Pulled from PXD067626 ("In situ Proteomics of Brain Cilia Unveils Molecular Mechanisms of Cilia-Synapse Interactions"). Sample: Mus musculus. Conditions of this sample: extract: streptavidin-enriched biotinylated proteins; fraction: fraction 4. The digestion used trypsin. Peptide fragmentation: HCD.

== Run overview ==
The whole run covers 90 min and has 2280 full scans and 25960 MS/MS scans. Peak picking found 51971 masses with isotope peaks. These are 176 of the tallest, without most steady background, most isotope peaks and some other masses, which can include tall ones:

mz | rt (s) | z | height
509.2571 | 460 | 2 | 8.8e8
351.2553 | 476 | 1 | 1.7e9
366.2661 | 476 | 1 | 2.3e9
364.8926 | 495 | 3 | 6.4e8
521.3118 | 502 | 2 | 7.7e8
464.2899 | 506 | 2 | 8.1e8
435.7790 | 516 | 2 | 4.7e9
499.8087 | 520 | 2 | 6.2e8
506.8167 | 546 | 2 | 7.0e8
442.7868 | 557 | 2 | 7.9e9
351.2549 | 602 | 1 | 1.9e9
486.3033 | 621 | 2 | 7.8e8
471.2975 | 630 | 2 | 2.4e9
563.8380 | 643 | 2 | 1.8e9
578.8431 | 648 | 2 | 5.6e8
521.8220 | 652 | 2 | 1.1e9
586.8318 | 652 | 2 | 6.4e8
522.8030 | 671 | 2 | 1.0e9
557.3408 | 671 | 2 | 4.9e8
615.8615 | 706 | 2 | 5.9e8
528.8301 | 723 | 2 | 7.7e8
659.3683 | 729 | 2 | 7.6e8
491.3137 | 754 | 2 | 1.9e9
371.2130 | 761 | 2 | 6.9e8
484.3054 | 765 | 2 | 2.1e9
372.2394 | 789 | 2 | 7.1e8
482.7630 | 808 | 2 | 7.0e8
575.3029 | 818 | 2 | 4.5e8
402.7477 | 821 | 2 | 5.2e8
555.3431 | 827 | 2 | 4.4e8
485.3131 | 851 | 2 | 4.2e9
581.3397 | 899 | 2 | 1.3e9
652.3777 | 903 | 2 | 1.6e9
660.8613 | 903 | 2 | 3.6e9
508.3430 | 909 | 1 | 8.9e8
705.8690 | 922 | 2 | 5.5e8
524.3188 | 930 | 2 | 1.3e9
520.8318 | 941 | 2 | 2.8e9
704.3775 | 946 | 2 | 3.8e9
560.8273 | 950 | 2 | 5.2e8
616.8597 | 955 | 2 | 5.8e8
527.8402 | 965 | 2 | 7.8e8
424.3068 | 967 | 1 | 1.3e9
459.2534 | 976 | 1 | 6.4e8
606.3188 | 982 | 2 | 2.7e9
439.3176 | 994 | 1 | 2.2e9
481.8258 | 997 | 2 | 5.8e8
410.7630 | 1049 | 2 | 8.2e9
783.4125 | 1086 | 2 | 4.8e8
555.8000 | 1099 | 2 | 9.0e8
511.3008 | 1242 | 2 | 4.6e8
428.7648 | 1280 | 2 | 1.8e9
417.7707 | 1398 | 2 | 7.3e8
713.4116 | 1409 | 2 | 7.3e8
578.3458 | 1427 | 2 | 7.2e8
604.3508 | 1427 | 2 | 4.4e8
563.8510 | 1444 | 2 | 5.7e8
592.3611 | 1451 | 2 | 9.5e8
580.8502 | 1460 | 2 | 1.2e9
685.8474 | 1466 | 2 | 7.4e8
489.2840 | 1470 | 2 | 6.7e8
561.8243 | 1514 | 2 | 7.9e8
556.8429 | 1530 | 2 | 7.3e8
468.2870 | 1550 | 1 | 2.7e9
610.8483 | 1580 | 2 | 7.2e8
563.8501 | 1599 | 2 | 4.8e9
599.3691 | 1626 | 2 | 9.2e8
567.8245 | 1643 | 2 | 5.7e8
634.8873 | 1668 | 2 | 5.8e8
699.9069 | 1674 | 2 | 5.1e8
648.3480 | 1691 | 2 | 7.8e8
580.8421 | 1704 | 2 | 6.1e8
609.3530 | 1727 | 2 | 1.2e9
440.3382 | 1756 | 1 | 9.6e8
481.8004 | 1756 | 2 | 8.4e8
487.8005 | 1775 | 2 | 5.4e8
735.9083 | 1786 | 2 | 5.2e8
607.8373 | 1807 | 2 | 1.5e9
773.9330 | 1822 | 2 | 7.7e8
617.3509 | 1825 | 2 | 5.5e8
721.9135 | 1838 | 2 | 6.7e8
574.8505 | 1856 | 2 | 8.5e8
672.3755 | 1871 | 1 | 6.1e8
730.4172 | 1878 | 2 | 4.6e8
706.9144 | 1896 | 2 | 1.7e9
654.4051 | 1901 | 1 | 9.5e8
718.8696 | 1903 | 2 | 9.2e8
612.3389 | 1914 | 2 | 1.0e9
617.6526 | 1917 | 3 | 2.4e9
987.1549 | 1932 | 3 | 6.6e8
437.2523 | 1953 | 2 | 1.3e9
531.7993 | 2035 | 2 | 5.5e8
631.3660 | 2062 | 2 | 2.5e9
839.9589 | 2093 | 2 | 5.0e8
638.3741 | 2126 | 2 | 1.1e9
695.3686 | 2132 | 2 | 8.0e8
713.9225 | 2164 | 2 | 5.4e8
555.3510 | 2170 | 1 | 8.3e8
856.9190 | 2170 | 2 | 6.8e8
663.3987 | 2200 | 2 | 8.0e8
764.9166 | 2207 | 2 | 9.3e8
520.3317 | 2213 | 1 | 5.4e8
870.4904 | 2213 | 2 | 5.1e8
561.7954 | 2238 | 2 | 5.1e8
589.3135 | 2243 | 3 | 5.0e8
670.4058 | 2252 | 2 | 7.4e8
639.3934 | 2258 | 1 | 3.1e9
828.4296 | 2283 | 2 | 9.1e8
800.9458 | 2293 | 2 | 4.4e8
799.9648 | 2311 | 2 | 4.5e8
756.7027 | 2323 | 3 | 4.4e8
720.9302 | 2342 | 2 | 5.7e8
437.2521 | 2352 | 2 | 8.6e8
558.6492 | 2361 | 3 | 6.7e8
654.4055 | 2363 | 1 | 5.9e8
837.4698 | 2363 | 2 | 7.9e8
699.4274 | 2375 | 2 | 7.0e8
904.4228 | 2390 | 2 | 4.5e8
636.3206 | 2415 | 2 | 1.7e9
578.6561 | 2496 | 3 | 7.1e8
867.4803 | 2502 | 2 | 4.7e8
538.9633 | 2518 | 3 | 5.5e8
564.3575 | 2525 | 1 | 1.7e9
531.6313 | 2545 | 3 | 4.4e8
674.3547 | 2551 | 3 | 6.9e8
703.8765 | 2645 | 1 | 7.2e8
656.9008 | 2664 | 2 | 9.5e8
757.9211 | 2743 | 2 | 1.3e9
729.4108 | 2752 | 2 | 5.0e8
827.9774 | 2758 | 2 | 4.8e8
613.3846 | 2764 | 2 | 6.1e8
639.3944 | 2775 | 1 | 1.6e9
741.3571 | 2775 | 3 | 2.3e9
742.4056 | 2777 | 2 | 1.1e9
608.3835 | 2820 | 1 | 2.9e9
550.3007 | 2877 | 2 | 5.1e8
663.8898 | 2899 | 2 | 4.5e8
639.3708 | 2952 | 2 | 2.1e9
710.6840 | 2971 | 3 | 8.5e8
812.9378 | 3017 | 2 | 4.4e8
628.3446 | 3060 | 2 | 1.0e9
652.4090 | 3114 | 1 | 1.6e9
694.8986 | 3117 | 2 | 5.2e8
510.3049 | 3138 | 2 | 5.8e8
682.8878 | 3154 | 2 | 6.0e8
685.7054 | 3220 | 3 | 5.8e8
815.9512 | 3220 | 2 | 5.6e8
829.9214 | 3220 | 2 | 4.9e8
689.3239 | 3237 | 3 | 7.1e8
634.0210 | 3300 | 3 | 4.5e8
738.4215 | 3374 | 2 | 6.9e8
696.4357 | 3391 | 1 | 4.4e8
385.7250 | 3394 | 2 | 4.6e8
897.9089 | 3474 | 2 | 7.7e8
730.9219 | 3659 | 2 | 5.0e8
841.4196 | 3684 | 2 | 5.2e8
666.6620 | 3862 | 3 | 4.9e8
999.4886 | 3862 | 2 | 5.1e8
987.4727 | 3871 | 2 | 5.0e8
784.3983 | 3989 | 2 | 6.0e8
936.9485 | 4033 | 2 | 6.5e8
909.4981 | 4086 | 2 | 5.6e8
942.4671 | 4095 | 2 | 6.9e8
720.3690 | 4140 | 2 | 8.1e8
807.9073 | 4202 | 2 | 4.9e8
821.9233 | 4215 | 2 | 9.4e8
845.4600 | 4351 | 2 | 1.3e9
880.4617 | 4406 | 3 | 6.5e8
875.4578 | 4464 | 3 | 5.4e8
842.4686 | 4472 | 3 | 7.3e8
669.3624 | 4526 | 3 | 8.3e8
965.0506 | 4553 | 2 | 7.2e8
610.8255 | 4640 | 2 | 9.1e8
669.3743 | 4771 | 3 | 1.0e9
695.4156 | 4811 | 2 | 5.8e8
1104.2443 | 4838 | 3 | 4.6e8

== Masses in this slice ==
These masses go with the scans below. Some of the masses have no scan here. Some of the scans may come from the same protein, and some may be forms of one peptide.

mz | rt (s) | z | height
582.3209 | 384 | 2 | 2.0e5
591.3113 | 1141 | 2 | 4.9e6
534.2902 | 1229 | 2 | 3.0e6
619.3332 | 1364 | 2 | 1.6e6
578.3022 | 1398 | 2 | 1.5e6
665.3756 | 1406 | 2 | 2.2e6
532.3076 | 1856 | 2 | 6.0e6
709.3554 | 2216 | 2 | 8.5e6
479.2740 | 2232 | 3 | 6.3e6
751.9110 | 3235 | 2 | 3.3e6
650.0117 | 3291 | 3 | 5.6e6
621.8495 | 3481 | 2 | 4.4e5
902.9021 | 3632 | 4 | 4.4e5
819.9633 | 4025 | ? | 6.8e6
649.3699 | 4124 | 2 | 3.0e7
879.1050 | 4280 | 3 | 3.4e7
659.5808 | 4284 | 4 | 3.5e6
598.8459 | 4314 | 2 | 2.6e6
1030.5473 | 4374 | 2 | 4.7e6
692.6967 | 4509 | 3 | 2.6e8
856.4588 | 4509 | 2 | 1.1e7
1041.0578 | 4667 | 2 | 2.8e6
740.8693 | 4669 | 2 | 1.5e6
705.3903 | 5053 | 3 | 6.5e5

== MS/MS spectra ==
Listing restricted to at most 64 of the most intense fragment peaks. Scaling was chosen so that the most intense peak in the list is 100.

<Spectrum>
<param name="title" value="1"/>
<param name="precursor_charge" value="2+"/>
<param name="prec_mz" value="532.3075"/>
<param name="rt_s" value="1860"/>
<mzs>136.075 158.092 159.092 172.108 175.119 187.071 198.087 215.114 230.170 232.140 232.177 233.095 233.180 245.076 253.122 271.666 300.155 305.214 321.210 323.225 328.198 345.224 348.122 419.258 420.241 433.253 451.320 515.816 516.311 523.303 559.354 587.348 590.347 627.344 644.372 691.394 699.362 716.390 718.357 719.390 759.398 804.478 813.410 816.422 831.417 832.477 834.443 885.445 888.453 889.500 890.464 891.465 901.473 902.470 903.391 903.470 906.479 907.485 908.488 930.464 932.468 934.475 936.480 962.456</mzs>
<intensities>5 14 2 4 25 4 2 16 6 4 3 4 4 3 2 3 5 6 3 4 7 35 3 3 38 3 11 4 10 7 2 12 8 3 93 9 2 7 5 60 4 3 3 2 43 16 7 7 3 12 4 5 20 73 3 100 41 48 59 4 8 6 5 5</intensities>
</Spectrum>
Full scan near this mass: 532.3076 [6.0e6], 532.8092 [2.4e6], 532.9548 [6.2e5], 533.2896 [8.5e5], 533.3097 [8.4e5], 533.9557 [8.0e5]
Peak identities:
y1-NH3: 158.092
y1: 175.119
y2-NH3: 215.114
y2: 232.140
int LGE: 300.155
intact tag: 305.214
y3-NH3: 328.198
y3: 345.224
b1: 420.241
precursor-H2O^2: 523.303
b3: 590.347
y6-NH3: 627.344
y6: 644.372
a4: 691.394
b4: 719.390
a5: 804.478
b5: 832.477
b6: 889.500
What it could be:
* (tmtpro)-DLGEIGR (high, 90%)

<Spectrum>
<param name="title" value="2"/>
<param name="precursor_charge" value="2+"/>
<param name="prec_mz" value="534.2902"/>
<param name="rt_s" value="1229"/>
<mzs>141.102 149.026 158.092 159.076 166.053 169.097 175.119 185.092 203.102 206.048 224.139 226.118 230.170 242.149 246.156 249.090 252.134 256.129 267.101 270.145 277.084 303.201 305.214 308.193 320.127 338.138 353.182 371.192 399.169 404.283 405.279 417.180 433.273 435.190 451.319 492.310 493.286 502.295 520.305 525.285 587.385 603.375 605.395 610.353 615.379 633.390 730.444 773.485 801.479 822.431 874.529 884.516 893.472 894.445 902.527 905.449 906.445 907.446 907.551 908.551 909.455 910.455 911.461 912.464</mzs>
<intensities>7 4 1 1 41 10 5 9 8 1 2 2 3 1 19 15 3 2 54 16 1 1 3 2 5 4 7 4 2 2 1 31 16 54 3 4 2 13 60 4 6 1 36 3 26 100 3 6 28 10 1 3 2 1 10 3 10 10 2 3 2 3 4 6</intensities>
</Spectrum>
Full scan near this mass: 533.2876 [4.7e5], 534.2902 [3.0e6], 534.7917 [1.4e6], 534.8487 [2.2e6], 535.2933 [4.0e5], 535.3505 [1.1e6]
Peak identities:
int PA-CO: 141.102
y1: 166.053
int PA: 169.097
y2-CH4SO: 203.102
y2-H2O: 249.090
int PAT-H2O: 252.134
y2: 267.101
int PAT: 270.145
intact tag: 305.214
y3-H2O: 320.127
y3: 338.138
y4-CH4SO: 371.192
a1: 405.279
y4-H2O: 417.180
b1: 433.273
y4: 435.190
a2: 492.310
b2-H2O: 502.295
b2: 520.305
precursor-H2O^2: 525.285
a3: 605.395
b3-H2O: 615.379
b3: 633.390
b4: 730.444
a5: 773.485
b5: 801.479
a6: 874.529
b6-H2O: 884.516
b6: 902.527
What it could be:
* (tmtpro)-QSIPATM(ox) (very high, 99%)

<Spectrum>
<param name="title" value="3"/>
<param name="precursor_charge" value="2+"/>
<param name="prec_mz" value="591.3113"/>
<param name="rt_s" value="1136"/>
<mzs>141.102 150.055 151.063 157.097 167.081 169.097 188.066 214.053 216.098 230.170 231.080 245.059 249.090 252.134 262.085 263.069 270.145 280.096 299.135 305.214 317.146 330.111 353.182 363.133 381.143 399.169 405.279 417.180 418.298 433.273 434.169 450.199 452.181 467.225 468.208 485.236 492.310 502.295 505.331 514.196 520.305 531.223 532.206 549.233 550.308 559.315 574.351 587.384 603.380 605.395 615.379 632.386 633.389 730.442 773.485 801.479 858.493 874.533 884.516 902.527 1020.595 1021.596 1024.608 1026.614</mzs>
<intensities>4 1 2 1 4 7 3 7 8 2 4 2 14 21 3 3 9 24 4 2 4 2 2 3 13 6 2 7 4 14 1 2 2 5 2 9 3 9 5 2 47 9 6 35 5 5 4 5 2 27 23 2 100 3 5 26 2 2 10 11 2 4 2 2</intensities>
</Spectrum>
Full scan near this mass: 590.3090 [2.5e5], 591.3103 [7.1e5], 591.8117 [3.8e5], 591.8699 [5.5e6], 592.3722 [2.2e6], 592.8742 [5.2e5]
Relative to scan 2, the neutral mass is about 114.04 Da heavier. Recurring here: that scan's b1, b2, b3, b4, b5 and b6. Moved by the same mass: that scan's y1 to 280.096 (y2 here), y2 to 381.143 (y3 here), y3 to 452.181 (y4 here), y4 to 549.233 (y5 here).
Peak identities:
int PA-CO: 141.102
int PA: 169.097
y2-CH4SO: 216.098
int TM(ox)-H2O: 231.080
int TM(ox): 249.090
int PAT-H2O: 252.134
y2-H2O: 262.085
y2-NH3: 263.069
int PAT: 270.145
y2: 280.096
intact tag: 305.214
y3-CH4SO: 317.146
y3-H2O: 363.133
y3: 381.143
a1: 405.279
int PATM(ox): 417.180
b1: 433.273
y4-H2O: 434.169
y4: 452.181
y5-CH4SO: 485.236
a2: 492.310
b2-H2O: 502.295
b2: 520.305
y5-H2O: 531.223
y5-NH3: 532.206
y5: 549.233
precursor-CH4SO^2: 559.315
a3: 605.395
b3-H2O: 615.379
b3: 633.389
b4: 730.442
a5: 773.485
b5: 801.479
a6: 874.533
b6-H2O: 884.516
b6: 902.527
What it could be:
* (tmtpro)-QSIPATM(ox)N (very high, 99%)

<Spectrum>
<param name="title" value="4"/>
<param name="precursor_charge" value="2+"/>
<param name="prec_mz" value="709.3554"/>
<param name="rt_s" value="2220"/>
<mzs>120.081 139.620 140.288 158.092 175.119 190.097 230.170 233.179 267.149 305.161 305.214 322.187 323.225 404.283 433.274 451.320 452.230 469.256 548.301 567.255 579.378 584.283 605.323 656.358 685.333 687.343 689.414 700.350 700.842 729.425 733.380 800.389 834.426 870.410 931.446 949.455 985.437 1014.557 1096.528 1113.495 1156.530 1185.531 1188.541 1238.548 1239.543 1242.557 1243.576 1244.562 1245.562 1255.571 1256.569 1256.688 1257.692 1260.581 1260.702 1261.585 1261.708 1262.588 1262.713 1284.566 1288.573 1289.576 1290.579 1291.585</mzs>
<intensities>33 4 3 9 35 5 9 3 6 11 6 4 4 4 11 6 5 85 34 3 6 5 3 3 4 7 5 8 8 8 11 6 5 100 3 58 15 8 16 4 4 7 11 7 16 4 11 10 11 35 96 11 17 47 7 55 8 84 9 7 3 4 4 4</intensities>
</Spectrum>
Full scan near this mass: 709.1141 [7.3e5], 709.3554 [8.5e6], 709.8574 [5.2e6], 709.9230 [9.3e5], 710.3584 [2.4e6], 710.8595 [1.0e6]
Peak identities:
imm. F: 120.081
y1-NH3: 158.092
y1: 175.119
y2-NH3: 305.161
intact tag: 305.214
y2: 322.187
b1: 433.274
y3-NH3: 452.230
y3: 469.256
b2: 548.301
y4-NH3: 567.255
y4: 584.283
b3: 605.323
y5: 685.333
precursor-H2O^2: 700.350
precursor-NH3^2: 700.842
b4: 733.380
b5: 834.426
y7: 870.410
b6-H2O: 931.446
b6: 949.455
y8: 985.437
b7: 1096.528
What it could be:
* (tmtpro)-QN(deam)GQTDFFR (very high, 99%)

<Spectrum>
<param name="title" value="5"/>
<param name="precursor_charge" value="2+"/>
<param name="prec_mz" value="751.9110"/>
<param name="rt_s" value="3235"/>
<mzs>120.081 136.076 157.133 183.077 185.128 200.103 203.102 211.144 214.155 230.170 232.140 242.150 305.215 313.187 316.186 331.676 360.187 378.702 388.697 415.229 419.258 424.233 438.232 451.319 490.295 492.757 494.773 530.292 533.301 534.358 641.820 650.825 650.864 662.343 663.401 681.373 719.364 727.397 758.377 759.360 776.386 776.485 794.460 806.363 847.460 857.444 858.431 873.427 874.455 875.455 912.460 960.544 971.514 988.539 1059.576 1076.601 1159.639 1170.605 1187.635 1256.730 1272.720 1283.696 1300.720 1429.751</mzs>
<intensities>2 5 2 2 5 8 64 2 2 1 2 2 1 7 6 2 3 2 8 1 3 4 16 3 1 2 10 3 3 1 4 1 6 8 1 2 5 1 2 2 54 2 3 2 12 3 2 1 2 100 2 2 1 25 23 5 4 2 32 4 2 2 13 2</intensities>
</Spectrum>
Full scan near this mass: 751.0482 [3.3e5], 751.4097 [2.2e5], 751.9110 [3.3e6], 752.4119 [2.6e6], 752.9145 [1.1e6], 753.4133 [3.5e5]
Peak identities:
int IA-CO: 157.133
int IA: 185.128
int AQ: 200.103
y2: 203.102
int LP: 211.144
int QL-CO: 214.155
int QL: 242.150
intact tag: 305.215
int IAQ: 313.187
y3: 316.186
b1: 419.258
b2: 533.301
b3: 662.343
b4: 719.364
b5-H2O: 758.377
b5-NH3: 759.360
b5: 776.386
a6: 847.460
b6-H2O: 857.444
b6-NH3: 858.431
b6: 875.455
a7: 960.544
b7-NH3: 971.514
b7: 988.539
b8: 1059.576
a9: 1159.639
b9-NH3: 1170.605
b9: 1187.635
a10: 1272.720
b10-NH3: 1283.696
b10: 1300.720
What it could be:
* (tmtpro)-NNEGGVIAQLPS (very high, 99%)

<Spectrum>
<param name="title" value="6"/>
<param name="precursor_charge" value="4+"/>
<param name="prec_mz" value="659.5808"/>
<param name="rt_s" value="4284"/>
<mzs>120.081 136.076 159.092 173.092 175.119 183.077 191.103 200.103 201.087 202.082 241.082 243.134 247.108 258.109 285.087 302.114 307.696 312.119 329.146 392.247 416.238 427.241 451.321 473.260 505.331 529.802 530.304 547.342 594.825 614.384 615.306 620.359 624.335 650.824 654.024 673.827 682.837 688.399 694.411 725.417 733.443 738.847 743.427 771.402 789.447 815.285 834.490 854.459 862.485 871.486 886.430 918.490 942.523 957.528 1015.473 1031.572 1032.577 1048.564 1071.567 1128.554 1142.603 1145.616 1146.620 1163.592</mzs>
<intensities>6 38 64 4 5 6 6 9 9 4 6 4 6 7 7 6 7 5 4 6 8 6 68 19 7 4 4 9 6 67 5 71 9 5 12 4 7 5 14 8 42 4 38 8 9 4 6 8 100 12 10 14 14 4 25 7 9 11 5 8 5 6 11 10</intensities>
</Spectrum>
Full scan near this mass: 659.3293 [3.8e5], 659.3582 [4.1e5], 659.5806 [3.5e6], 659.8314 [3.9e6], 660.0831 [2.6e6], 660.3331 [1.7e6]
Peak identities:
imm. Y: 136.076
imm. W: 159.092
int EA-CO: 173.092
int EA-H2O: 183.077
int AQ: 200.103
int EA: 201.087
int NS: 202.082
int LE: 243.134
int QE: 258.109
int WD: 302.114
y2^2: 307.696
int EAQ: 329.146
b1: 392.247
y4-H2O^2: 427.241
y1: 451.321
b2: 505.331
y2: 614.384
b3: 620.359
y3-H2O: 725.417
b4: 733.443
y3: 743.427
a5: 834.490
y4-NH3: 854.459
b5: 862.485
y4: 871.486
y5: 942.523
b6: 1048.564
y6: 1071.567
y7: 1142.603
b7: 1163.592
What it could be:
* (tmtpro)-SLDLEWDNSEAEAQEYK(tmtpro) (very high, 99%)

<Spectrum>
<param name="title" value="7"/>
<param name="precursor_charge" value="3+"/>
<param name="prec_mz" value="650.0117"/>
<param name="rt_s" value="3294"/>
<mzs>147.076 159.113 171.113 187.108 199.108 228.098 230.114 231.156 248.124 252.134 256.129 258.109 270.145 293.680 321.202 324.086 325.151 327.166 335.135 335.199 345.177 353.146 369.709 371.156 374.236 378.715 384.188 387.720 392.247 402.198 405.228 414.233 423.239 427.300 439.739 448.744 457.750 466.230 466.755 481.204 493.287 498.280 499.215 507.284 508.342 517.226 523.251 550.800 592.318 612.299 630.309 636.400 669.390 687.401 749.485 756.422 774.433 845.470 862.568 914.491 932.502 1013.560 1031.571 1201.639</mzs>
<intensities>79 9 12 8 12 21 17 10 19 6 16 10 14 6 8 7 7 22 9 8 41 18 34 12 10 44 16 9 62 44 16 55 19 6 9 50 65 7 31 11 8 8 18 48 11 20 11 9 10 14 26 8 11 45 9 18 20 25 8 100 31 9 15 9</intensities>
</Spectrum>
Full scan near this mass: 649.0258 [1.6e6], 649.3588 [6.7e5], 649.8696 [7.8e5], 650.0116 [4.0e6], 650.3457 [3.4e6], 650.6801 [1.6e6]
Peak identities:
y1: 147.076
int SV-CO: 159.113
int PT-CO: 171.113
int SV: 187.108
int PT: 199.108
y2-H2O: 230.114
y2: 248.124
int GPT: 256.129
y3-H2O: 327.166
y3: 345.177
int DGPT: 371.156
y4-H2O: 384.188
b1: 392.247
y4: 402.198
y5-H2O: 499.215
y5: 517.226
y6-H2O: 612.299
y6: 630.309
b4-H2O: 669.390
b4: 687.401
b5-H2O: 756.422
b5: 774.433
b6: 845.470
b7-H2O: 914.491
b7: 932.502
b8-H2O: 1013.560
b8: 1031.571
b10-H2O: 1201.639
What it could be:
* (tmtpro)-SPPTSASVSTVIDGPTQ (very high, 99%)

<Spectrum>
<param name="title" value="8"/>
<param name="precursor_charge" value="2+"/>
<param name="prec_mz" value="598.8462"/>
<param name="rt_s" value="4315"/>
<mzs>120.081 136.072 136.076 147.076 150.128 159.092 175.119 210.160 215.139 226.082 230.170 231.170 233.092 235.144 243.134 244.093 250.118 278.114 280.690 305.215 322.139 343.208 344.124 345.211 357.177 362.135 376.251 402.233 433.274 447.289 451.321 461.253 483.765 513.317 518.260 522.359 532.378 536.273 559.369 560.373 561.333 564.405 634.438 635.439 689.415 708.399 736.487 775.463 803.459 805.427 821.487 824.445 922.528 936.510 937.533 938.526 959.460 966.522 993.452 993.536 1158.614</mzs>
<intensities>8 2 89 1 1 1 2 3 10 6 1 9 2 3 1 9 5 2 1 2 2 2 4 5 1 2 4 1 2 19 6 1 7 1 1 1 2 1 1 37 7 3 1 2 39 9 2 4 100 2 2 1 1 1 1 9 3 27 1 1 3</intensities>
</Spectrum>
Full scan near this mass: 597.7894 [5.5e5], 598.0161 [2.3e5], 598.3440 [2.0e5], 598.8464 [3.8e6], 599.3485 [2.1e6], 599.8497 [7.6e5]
Peak identities:
imm. Y: 136.076
int IE-CO: 215.139
int EN-H2O: 226.082
y2: 231.170
int IE: 243.134
int EN: 244.093
int NY-CO: 250.118
int NY: 278.114
intact tag: 305.215
int IEN: 357.177
b1: 376.251
b2: 447.289
a3: 532.378
b3: 560.373
b4: 689.415
a5: 775.463
b5: 803.459
a6: 938.526
b6: 966.522
What it could be:
* (tmtpro)-AAIENYVL (very high, 99%)

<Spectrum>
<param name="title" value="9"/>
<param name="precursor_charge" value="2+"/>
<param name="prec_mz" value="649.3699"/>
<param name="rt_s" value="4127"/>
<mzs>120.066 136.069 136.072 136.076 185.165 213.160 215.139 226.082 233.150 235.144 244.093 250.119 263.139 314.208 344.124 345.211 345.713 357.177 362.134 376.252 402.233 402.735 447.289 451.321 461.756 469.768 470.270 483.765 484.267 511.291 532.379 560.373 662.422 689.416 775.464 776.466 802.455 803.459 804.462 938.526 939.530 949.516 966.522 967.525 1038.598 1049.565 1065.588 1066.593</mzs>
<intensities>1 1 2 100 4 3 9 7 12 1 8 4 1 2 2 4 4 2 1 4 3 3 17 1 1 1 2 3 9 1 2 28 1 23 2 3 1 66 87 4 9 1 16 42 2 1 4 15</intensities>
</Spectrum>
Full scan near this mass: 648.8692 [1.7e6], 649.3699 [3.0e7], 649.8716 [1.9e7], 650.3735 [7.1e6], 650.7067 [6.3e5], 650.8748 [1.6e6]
Against scan 8, this peptide measures about 101.05 Da heavier. Recurring here: scan 8's b1, b2, b3, b4, b5 and b6.
Peak identities:
y1: 120.066
imm. Y: 136.076
int VL-CO: 185.165
int VL: 213.160
y2-H2O: 215.139
int EN-H2O: 226.082
y2: 233.150
int YV-CO: 235.144
int EN: 244.093
int YV: 263.139
y3-H2O: 314.208
int IEN: 357.177
b1: 376.252
b2: 447.289
a3: 532.379
b3: 560.373
b4: 689.416
a5: 775.464
b5: 803.459
a6: 938.526
b6: 966.522
b7: 1065.588
What it could be:
* (tmtpro)-AAIENYVLT (very high, 99%)

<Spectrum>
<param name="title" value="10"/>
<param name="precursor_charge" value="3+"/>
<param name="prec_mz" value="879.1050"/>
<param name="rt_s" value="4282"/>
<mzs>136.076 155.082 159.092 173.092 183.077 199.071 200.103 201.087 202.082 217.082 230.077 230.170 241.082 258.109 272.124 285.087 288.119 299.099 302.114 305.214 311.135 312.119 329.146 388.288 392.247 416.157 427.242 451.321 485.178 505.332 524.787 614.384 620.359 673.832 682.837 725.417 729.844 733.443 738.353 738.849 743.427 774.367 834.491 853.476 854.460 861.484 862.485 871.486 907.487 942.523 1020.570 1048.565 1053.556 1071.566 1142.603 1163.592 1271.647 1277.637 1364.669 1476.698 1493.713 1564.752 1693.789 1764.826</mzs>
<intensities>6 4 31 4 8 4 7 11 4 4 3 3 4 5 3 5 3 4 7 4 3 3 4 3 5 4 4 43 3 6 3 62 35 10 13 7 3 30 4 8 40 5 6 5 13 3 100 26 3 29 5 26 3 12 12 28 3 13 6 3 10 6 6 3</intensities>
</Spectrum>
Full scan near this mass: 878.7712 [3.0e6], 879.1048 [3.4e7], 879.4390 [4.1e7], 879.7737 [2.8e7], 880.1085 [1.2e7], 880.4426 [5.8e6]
Same neutral mass as scan 6, at another charge and at about the same time. Shared peaks include scan 6's b7, y1, y2, y3, y4, y5, y6 and y7.
Peak identities:
imm. Y: 136.076
imm. W: 159.092
int EA-CO: 173.092
int EA-H2O: 183.077
int SE-H2O: 199.071
int AQ: 200.103
int EA: 201.087
int NS: 202.082
int SE: 217.082
int DN: 230.077
int QE: 258.109
int AEA: 272.124
int SEA: 288.119
int WD: 302.114
intact tag: 305.214
int EAQ-H2O: 311.135
int EAQ: 329.146
b1: 392.247
int WDN: 416.157
y4-H2O^2: 427.242
y1: 451.321
b2: 505.332
y2: 614.384
b3: 620.359
y3-H2O: 725.417
b4: 733.443
y3: 743.427
a5: 834.491
y4-H2O: 853.476
y4-NH3: 854.460
b5: 862.485
y4: 871.486
y5: 942.523
a6: 1020.570
b6: 1048.565
y6-H2O: 1053.556
y6: 1071.566
y7: 1142.603
b7: 1163.592
y8: 1271.647
b8: 1277.637
b9: 1364.669
b10: 1493.713
b11: 1564.752
b12: 1693.789
b13: 1764.826
What it could be:
* (tmtpro)-SLDLEWDNSEAEAQEYK(tmtpro) (very high, 99%)

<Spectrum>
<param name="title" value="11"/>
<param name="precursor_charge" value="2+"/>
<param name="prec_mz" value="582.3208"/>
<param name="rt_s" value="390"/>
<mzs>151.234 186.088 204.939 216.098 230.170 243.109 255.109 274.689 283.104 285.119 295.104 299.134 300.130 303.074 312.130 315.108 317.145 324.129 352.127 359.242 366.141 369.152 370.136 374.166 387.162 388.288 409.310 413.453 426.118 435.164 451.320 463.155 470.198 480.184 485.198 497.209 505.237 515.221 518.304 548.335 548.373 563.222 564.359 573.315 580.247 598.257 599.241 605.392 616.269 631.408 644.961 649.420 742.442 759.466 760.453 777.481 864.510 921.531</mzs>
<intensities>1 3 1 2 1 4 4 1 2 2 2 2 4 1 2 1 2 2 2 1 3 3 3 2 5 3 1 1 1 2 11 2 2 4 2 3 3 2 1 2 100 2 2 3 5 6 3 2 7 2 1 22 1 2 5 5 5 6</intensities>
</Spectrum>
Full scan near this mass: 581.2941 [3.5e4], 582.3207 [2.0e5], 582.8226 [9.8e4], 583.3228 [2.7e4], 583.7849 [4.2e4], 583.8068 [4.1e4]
Peak identities:
int GQ: 186.088
int SQ: 216.098
b3: 243.109
b4-NH3: 283.104
int SQT-H2O: 299.134
b4: 300.130
int SQT: 317.145
b5-H2O: 369.152
b5-NH3: 370.136
int GSQT: 374.166
b5: 387.162
y1: 451.320
b6-H2O: 497.209
b6: 515.221
y2: 548.373
precursor-H2O^2: 573.315
b7-H2O: 598.257
b7-NH3: 599.241
b7: 616.269
y3-H2O: 631.408
y3: 649.420
y4-H2O: 759.466
y4-NH3: 760.453
y4: 777.481
y5: 864.510
y6: 921.531
What it could be:
* GGQGSQTPK(tmtpro) (very high, 99%)

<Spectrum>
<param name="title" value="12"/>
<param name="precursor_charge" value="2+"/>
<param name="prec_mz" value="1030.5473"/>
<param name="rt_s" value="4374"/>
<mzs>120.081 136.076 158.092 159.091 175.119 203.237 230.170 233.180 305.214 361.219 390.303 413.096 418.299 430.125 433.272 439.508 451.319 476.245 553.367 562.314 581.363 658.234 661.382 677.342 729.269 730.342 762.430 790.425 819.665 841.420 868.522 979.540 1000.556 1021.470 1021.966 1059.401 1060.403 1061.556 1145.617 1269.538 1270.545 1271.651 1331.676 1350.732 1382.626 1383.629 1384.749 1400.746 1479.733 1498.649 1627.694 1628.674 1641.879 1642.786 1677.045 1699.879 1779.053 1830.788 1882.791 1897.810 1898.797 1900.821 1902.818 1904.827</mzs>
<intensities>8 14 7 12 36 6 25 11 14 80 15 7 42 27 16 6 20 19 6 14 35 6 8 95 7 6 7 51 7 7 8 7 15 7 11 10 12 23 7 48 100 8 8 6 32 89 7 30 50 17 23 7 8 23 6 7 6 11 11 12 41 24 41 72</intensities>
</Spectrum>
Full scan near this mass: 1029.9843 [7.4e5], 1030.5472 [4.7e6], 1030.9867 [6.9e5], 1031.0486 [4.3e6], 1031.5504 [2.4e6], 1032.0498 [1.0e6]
Peak identities:
imm. Y: 136.076
y1-NH3: 158.092
y1: 175.119
intact tag: 305.214
y3: 361.219
a1: 390.303
b1: 418.299
y4: 476.245
a2: 553.367
b2: 581.363
b6: 979.540
b8: 1271.651
b9: 1384.749
y13: 1479.733
y14: 1642.786
b12: 1699.879
What it could be:
* (tmtpro)-LYPATEYEISLN(deam)SVR (very high, 99%)

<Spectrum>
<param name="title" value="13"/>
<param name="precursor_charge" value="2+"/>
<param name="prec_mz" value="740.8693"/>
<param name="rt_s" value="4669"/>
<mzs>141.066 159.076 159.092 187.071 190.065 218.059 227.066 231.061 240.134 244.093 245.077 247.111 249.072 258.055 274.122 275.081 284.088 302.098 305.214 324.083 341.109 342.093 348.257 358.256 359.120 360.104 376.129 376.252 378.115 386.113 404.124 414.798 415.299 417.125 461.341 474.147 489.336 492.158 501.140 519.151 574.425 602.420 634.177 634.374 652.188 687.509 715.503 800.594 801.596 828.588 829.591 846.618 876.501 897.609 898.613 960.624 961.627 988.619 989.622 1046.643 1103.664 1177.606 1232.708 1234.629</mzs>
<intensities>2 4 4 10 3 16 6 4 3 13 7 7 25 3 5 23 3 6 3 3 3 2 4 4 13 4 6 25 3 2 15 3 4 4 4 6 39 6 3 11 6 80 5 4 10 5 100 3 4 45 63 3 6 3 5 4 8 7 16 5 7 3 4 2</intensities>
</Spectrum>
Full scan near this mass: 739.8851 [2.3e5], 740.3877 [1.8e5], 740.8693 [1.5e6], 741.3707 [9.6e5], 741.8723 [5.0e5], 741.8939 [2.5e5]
Peak identities:
imm. W: 159.092
y2: 247.111
intact tag: 305.214
b3: 634.374
b5: 876.501
b7: 1177.606
b8: 1234.629
What it could be:
* (tmtpro)-SIELEWDGPM (very low, 30%)

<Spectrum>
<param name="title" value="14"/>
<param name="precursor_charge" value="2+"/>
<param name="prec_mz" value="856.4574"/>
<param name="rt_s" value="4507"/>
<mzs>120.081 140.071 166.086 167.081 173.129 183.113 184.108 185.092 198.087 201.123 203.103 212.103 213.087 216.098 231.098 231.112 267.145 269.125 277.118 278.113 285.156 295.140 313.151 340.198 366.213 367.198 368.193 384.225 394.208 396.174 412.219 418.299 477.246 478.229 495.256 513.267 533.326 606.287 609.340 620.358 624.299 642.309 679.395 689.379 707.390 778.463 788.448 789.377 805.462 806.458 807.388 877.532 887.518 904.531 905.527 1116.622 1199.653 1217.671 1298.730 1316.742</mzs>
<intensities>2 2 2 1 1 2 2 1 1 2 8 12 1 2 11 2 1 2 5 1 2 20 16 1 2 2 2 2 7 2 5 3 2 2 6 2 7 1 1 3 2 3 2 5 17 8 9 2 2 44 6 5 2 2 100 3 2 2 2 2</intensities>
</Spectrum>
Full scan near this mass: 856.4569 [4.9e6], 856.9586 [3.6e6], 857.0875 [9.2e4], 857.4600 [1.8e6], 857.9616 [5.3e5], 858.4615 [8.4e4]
Peak identities:
imm. F: 120.081
y1: 166.086
int TV-CO: 173.129
int TV-H2O: 183.113
int PN-CO: 184.108
int NT-H2O: 198.087
int TV: 201.123
int TE-CO: 203.103
int PN: 212.103
int TE-H2O: 213.087
int NT: 216.098
int TE: 231.098
y2-H2O: 277.118
int PNT-H2O: 295.140
int PNT: 313.151
y3: 396.174
int VPNT: 412.219
b1: 418.299
int PNTVT: 513.267
b2: 533.326
b3: 620.358
int PNTVTE: 642.309
a4: 679.395
b4-H2O: 689.379
b4: 707.390
a5: 778.463
b5-H2O: 788.448
y7-H2O: 789.377
b5: 806.458
y7: 807.388
a6: 877.532
b6-H2O: 887.518
b6: 905.527
b8: 1116.622
b9-H2O: 1199.653
b9: 1217.671
b10-H2O: 1298.730
b10: 1316.742
What it could be:
* (tmtpro)-LDSSVVPNTVTEF (very high, 99%)

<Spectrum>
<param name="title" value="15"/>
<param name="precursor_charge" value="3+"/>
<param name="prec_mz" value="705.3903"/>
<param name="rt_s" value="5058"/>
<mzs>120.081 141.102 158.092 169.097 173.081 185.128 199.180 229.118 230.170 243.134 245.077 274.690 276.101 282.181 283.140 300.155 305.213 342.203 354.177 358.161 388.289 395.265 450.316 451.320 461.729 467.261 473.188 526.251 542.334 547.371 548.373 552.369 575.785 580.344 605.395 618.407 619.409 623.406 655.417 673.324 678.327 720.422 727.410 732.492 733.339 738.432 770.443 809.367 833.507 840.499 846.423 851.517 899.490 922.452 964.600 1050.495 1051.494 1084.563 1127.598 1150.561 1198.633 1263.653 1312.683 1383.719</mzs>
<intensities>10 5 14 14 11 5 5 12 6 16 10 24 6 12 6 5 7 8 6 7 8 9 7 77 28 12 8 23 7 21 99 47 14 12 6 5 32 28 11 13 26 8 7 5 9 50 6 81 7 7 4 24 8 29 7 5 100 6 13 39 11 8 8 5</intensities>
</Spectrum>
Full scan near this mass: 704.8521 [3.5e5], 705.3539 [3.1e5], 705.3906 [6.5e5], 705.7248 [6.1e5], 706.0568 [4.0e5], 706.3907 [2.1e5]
Peak identities:
int EV: 229.118
int LE: 243.134
int ED: 245.077
int LDA: 300.155
intact tag: 305.213
int LEV: 342.203
y1: 451.320
y2: 552.369
y3-H2O: 605.395
y3: 623.406
b3: 678.327
y4-H2O: 720.422
y4: 738.432
b4: 809.367
y5-H2O: 833.507
y5: 851.517
b5: 922.452
y6: 964.600
b6: 1051.494
b7: 1150.561
b8: 1263.653
What it could be:
* (tmtpro)-EEDMLEVLLDATK(tmtpro) (very high, 99%)

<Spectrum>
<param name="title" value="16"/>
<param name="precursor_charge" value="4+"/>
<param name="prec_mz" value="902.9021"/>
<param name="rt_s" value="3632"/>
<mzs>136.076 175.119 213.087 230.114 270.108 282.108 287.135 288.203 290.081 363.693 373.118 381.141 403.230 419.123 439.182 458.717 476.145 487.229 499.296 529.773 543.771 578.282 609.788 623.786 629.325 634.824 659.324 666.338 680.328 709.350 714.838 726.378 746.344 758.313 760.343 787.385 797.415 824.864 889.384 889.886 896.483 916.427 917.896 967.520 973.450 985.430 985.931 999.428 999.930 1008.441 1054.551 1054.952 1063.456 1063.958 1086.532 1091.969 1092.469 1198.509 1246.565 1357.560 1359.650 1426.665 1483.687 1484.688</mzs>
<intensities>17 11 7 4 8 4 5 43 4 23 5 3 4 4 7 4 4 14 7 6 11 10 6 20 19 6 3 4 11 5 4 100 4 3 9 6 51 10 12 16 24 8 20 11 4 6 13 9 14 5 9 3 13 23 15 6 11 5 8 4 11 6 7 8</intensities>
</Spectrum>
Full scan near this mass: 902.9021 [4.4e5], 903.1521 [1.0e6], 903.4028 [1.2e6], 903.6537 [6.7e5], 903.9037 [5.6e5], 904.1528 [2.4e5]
Peak identities:
imm. Y: 136.076
y1: 175.119
int PD: 213.087
int GPD: 270.108
y2: 288.203
int C(cam)E: 290.081
y6^2: 363.693
int PDC(cam): 373.118
y3: 403.230
int C(cam)EE: 419.123
int PPED: 439.182
b5^2: 458.717
int C(cam)EEG: 476.145
b6^2: 487.229
b2: 499.296
b7^2: 543.771
b8^2: 623.786
y5: 629.325
b3: 659.324
b9^2: 680.328
y6-NH3: 709.350
y6: 726.378
b10^2: 760.343
b4: 787.385
y7: 797.415
b11^2: 824.864
b12^2: 889.384
b12^2 M+1: 889.886
y8: 896.483
b5: 916.427
b13^2: 917.896
y9: 967.520
b6: 973.450
b14^2: 999.428
b14^2 M+1: 999.930
y10: 1054.551
b15-NH3^2: 1054.952
b15^2: 1063.456
b15^2 M+1: 1063.958
b7: 1086.532
b16^2: 1091.969
b16^2 M+1: 1092.469
b8: 1246.565
b9: 1359.650
y13: 1426.665
y14: 1483.687
y14 M+1: 1484.688
What it could be:
* (tmtpro)-GHC(cam)QEGLC(cam)IC(cam)EEGYQGPDC(cam)SAVAPPEDLR (very high, 99%)

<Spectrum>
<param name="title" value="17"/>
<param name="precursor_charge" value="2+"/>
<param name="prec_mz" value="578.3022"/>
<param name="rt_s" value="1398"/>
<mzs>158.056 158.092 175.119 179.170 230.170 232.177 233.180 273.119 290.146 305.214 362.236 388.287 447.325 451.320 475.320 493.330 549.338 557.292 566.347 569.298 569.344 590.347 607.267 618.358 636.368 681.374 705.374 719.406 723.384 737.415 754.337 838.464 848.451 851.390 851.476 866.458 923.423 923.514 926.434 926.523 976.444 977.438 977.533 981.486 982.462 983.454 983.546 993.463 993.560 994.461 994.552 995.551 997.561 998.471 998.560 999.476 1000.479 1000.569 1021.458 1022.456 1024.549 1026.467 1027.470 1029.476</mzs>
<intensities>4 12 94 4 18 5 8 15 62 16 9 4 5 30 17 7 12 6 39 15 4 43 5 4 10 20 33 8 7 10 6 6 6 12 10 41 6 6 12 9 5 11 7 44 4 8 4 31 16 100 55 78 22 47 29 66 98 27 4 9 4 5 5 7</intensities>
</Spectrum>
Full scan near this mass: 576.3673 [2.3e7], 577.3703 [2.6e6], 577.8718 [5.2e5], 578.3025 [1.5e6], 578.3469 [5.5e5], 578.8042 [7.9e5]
Peak identities:
y1-NH3: 158.092
y1: 175.119
y2-NH3: 273.119
y2: 290.146
intact tag: 305.214
b2: 549.338
precursor-H2O^2: 569.298
y5: 607.267
b3-H2O: 618.358
b3: 636.368
b4-H2O: 719.406
b4: 737.415
y6: 754.337
a5: 838.464
b5-H2O: 848.451
b5: 866.458
b6: 981.486
What it could be:
* (tmtpro)-PFSTEDR (very high, 99%)

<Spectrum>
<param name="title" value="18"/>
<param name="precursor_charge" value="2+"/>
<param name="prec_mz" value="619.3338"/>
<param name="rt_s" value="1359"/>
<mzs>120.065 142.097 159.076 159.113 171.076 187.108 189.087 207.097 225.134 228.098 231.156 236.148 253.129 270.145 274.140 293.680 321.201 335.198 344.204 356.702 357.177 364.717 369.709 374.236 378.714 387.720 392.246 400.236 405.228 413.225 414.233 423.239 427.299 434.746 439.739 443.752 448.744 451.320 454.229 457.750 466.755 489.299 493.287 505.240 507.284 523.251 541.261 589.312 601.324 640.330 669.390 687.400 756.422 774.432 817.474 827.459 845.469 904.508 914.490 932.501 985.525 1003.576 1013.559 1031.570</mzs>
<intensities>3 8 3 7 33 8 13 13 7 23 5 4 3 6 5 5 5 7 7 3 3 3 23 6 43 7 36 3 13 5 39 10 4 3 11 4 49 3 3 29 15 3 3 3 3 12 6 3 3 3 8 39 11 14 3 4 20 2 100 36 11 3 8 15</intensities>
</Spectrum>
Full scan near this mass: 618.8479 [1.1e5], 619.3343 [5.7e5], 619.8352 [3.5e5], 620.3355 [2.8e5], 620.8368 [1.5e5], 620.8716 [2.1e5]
Relative to scan 7, this peptide measures about 710.36 Da lighter. Recurring here: that scan's b1, b4, b5, b6, b7 and b8.
Peak identities:
y1: 120.065
int SA: 159.076
int SV-CO: 159.113
int SV: 187.108
y2-H2O: 189.087
y2: 207.097
int SVS: 274.140
int PTSA: 357.177
b1: 392.246
int PPTSA: 454.229
b2: 489.299
int PPTSAS: 541.261
b4-H2O: 669.390
b4: 687.400
b5-H2O: 756.422
b5: 774.432
a6: 817.474
b6-H2O: 827.459
b6: 845.469
a7: 904.508
b7-H2O: 914.490
b7: 932.501
a8: 1003.576
b8-H2O: 1013.559
b8: 1031.570
What it could be:
* (tmtpro)-SPPTSASVST (very high, 99%)

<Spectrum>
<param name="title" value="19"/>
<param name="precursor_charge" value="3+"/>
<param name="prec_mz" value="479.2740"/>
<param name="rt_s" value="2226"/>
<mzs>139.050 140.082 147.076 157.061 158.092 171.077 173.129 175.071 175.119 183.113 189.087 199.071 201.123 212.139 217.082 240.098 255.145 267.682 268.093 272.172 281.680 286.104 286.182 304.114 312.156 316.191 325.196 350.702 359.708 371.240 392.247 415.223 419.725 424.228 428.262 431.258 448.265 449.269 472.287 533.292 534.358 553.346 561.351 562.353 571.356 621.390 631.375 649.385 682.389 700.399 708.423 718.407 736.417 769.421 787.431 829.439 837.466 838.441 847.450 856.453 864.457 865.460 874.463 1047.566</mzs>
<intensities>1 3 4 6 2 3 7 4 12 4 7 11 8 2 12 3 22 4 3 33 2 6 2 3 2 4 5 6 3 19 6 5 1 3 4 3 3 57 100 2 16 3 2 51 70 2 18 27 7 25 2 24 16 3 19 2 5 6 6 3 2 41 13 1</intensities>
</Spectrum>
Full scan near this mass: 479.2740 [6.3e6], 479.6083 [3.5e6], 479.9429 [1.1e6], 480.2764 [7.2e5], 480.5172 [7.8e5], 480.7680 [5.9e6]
Peak identities:
int SS-CO: 147.076
int SS-H2O: 157.061
y1-NH3: 158.092
int IS-CO: 173.129
int SS: 175.071
y1: 175.119
int IS-H2O: 183.113
int SE-CO: 189.087
int SE-H2O: 199.071
int IS: 201.123
int SE: 217.082
y2-NH3: 255.145
y2: 272.172
int SSE-H2O: 286.104
y5^2: 286.182
int SSE: 304.114
y6^2: 350.702
y3: 371.240
b1: 392.247
b2-H2O: 431.258
b2: 449.269
y4: 472.287
a3: 534.358
y5-H2O: 553.346
b3: 562.353
y5: 571.356
a4: 621.390
b4-H2O: 631.375
b4: 649.385
y6-H2O: 682.389
y6: 700.399
a5: 708.423
b5-H2O: 718.407
b5: 736.417
y7-H2O: 769.421
y7: 787.431
a6: 837.466
b6-H2O: 847.450
y8-H2O: 856.453
b6: 865.460
y8: 874.463
b8-H2O: 1047.566
What it could be:
* (tmtpro)-SGISSEVTVPR (very high, 99%)

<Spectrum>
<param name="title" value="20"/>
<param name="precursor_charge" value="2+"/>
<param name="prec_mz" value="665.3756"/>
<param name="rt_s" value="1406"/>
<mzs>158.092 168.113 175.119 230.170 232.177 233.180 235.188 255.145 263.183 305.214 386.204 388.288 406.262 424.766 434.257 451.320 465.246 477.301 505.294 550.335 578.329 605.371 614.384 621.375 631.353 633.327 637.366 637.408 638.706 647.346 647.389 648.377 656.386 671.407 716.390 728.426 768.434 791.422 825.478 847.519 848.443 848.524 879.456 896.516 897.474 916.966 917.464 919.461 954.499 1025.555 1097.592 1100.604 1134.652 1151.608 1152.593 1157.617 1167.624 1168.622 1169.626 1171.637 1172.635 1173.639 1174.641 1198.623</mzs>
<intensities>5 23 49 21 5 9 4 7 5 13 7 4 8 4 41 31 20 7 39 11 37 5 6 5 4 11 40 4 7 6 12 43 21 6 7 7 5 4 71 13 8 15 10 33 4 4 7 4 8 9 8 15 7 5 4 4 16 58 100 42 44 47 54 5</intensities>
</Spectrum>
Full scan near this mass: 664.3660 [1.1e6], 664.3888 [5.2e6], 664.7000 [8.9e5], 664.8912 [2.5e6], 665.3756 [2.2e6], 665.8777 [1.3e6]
Peak identities:
y1-NH3: 158.092
y1: 175.119
y2-NH3: 255.145
intact tag: 305.214
y8: 768.434
b6: 791.422
b7: 848.443
y9: 897.474
y10: 954.499
What it could be:
* (tmtpro)-AGETGAGPLPR (high, 90%)

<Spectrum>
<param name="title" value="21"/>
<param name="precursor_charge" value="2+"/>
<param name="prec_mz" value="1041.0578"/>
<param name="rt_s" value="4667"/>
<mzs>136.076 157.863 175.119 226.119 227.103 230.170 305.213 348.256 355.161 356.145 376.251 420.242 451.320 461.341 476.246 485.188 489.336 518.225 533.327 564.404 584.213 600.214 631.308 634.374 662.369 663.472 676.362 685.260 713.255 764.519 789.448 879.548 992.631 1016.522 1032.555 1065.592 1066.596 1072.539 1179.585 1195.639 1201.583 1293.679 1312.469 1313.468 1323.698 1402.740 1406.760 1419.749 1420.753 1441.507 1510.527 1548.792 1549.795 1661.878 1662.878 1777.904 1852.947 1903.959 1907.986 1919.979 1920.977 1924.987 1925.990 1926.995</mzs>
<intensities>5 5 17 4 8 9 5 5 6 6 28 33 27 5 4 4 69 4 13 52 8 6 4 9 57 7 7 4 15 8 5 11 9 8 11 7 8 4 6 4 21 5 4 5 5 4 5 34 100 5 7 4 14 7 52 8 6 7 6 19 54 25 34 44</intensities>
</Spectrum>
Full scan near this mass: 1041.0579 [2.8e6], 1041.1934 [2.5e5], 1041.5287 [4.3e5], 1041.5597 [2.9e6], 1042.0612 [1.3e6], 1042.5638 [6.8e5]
Peak identities:
imm. Y: 136.076
y1: 175.119
int PGA: 226.119
intact tag: 305.213
int EPGA: 355.161
b1: 420.242
y4: 476.246
int PGAEY: 518.225
b2: 533.327
int PGAEYI: 631.308
a3: 634.374
b3: 662.369
y6: 676.362
y7: 789.448
b7: 1016.522
precursor-NH3^2: 1032.555
y9: 1065.592
y9 M+1: 1066.596
b8: 1179.585
y13: 1419.749
y14: 1548.792
y15: 1661.878
What it could be:
* (tmtpro)-DLEPGAEYIISITAER (very high, 99%)

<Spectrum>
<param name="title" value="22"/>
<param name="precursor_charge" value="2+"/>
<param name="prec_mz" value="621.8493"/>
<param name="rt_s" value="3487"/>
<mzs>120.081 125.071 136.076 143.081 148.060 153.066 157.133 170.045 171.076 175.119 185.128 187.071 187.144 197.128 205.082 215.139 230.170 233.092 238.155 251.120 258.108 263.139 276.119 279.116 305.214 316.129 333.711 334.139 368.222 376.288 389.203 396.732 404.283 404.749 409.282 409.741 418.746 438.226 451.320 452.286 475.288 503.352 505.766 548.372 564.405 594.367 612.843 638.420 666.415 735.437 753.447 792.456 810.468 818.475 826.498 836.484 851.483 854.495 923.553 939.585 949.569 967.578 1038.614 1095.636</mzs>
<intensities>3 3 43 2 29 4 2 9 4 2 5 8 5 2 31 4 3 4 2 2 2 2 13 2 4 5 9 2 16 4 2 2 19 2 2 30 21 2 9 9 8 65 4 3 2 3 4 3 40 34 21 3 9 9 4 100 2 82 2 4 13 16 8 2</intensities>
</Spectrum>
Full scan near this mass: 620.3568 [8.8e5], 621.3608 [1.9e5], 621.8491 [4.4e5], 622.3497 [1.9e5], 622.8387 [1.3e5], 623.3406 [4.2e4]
Peak identities:
imm. Y: 136.076
y1: 148.060
int LA-CO: 157.133
int LA: 185.128
y2-H2O: 187.071
int TL-CO: 187.144
int TL-H2O: 197.128
y2: 205.082
int TL: 215.139
y3-H2O: 258.108
int VY: 263.139
y3: 276.119
intact tag: 305.214
a1: 376.288
y4: 389.203
b1: 404.283
b2: 503.352
precursor-H2O^2: 612.843
a3: 638.420
b3: 666.415
b4-H2O: 735.437
b4: 753.447
a5: 826.498
b5-H2O: 836.484
b5: 854.495
a6: 939.585
b6-H2O: 949.569
b6: 967.578
b7: 1038.614
b8: 1095.636
What it could be:
* (tmtpro)-VVYSTLAGE (very high, 99%)

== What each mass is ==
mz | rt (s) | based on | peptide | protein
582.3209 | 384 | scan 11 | GGQGSQTPK(tmtpro) | Slc30a9
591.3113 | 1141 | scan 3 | (tmtpro)-QSIPATM(ox)N | Tnr
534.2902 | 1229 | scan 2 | (tmtpro)-QSIPATM(ox) | Tnr
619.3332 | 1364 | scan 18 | (tmtpro)-SPPTSASVST | Tnr
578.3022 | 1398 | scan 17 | (tmtpro)-PFSTEDR | Tnr
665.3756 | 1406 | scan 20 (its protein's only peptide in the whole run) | (tmtpro)-AGETGAGPLPR | Dmwd (rests on one peptide)
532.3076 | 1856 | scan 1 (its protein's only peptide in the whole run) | (tmtpro)-DLGEIGR | Map2k4 (rests on one peptide)
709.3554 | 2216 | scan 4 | (tmtpro)-QN(deam)GQTDFFR | Tnr
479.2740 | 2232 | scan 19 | (tmtpro)-SGISSEVTVPR | Tnr
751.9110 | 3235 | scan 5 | (tmtpro)-NNEGGVIAQLPS | Tnr
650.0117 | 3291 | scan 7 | (tmtpro)-SPPTSASVSTVIDGPTQ | Tnr
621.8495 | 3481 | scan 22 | (tmtpro)-VVYSTLAGE | Tnr
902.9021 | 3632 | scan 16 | (tmtpro)-GHC(cam)QEGLC(cam)IC(cam)EEGYQGPDC(cam)SAVAPPEDLR | Tnr
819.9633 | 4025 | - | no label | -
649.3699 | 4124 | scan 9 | (tmtpro)-AAIENYVLT | Tnr
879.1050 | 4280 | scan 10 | (tmtpro)-SLDLEWDNSEAEAQEYK(tmtpro) | Tnr
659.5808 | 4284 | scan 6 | (tmtpro)-SLDLEWDNSEAEAQEYK(tmtpro) | Tnr
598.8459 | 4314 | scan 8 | (tmtpro)-AAIENYVL | Tnr
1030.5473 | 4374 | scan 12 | (tmtpro)-LYPATEYEISLN(deam)SVR | Tnr
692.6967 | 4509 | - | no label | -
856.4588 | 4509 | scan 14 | (tmtpro)-LDSSVVPNTVTEF | Tnr
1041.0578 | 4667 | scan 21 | (tmtpro)-DLEPGAEYIISITAER | Tnr
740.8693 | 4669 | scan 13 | (tmtpro)-SIELEWDGPM (only a guess) | Tnr, if the peptide is right
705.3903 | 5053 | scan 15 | (tmtpro)-EEDMLEVLLDATK(tmtpro) | Tnr

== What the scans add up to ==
- Scans 2, 3, 4, 5, 6, 7, 8, 9, 10, 12, 14, 15, 16, 17, 18, 19, 21 and 22: 17 peptides of Tenascin-R (Tnr, Q8BYI9). These scans cover residues 305-333, 453-464, 493-509, 609-634, 674-681, 724-734, 743-758, 814-826, 906-918, 923-937, 1066-1074, 1184-1192 and 1275-1281 of its 1358 residues. Scan 13 may belong here too.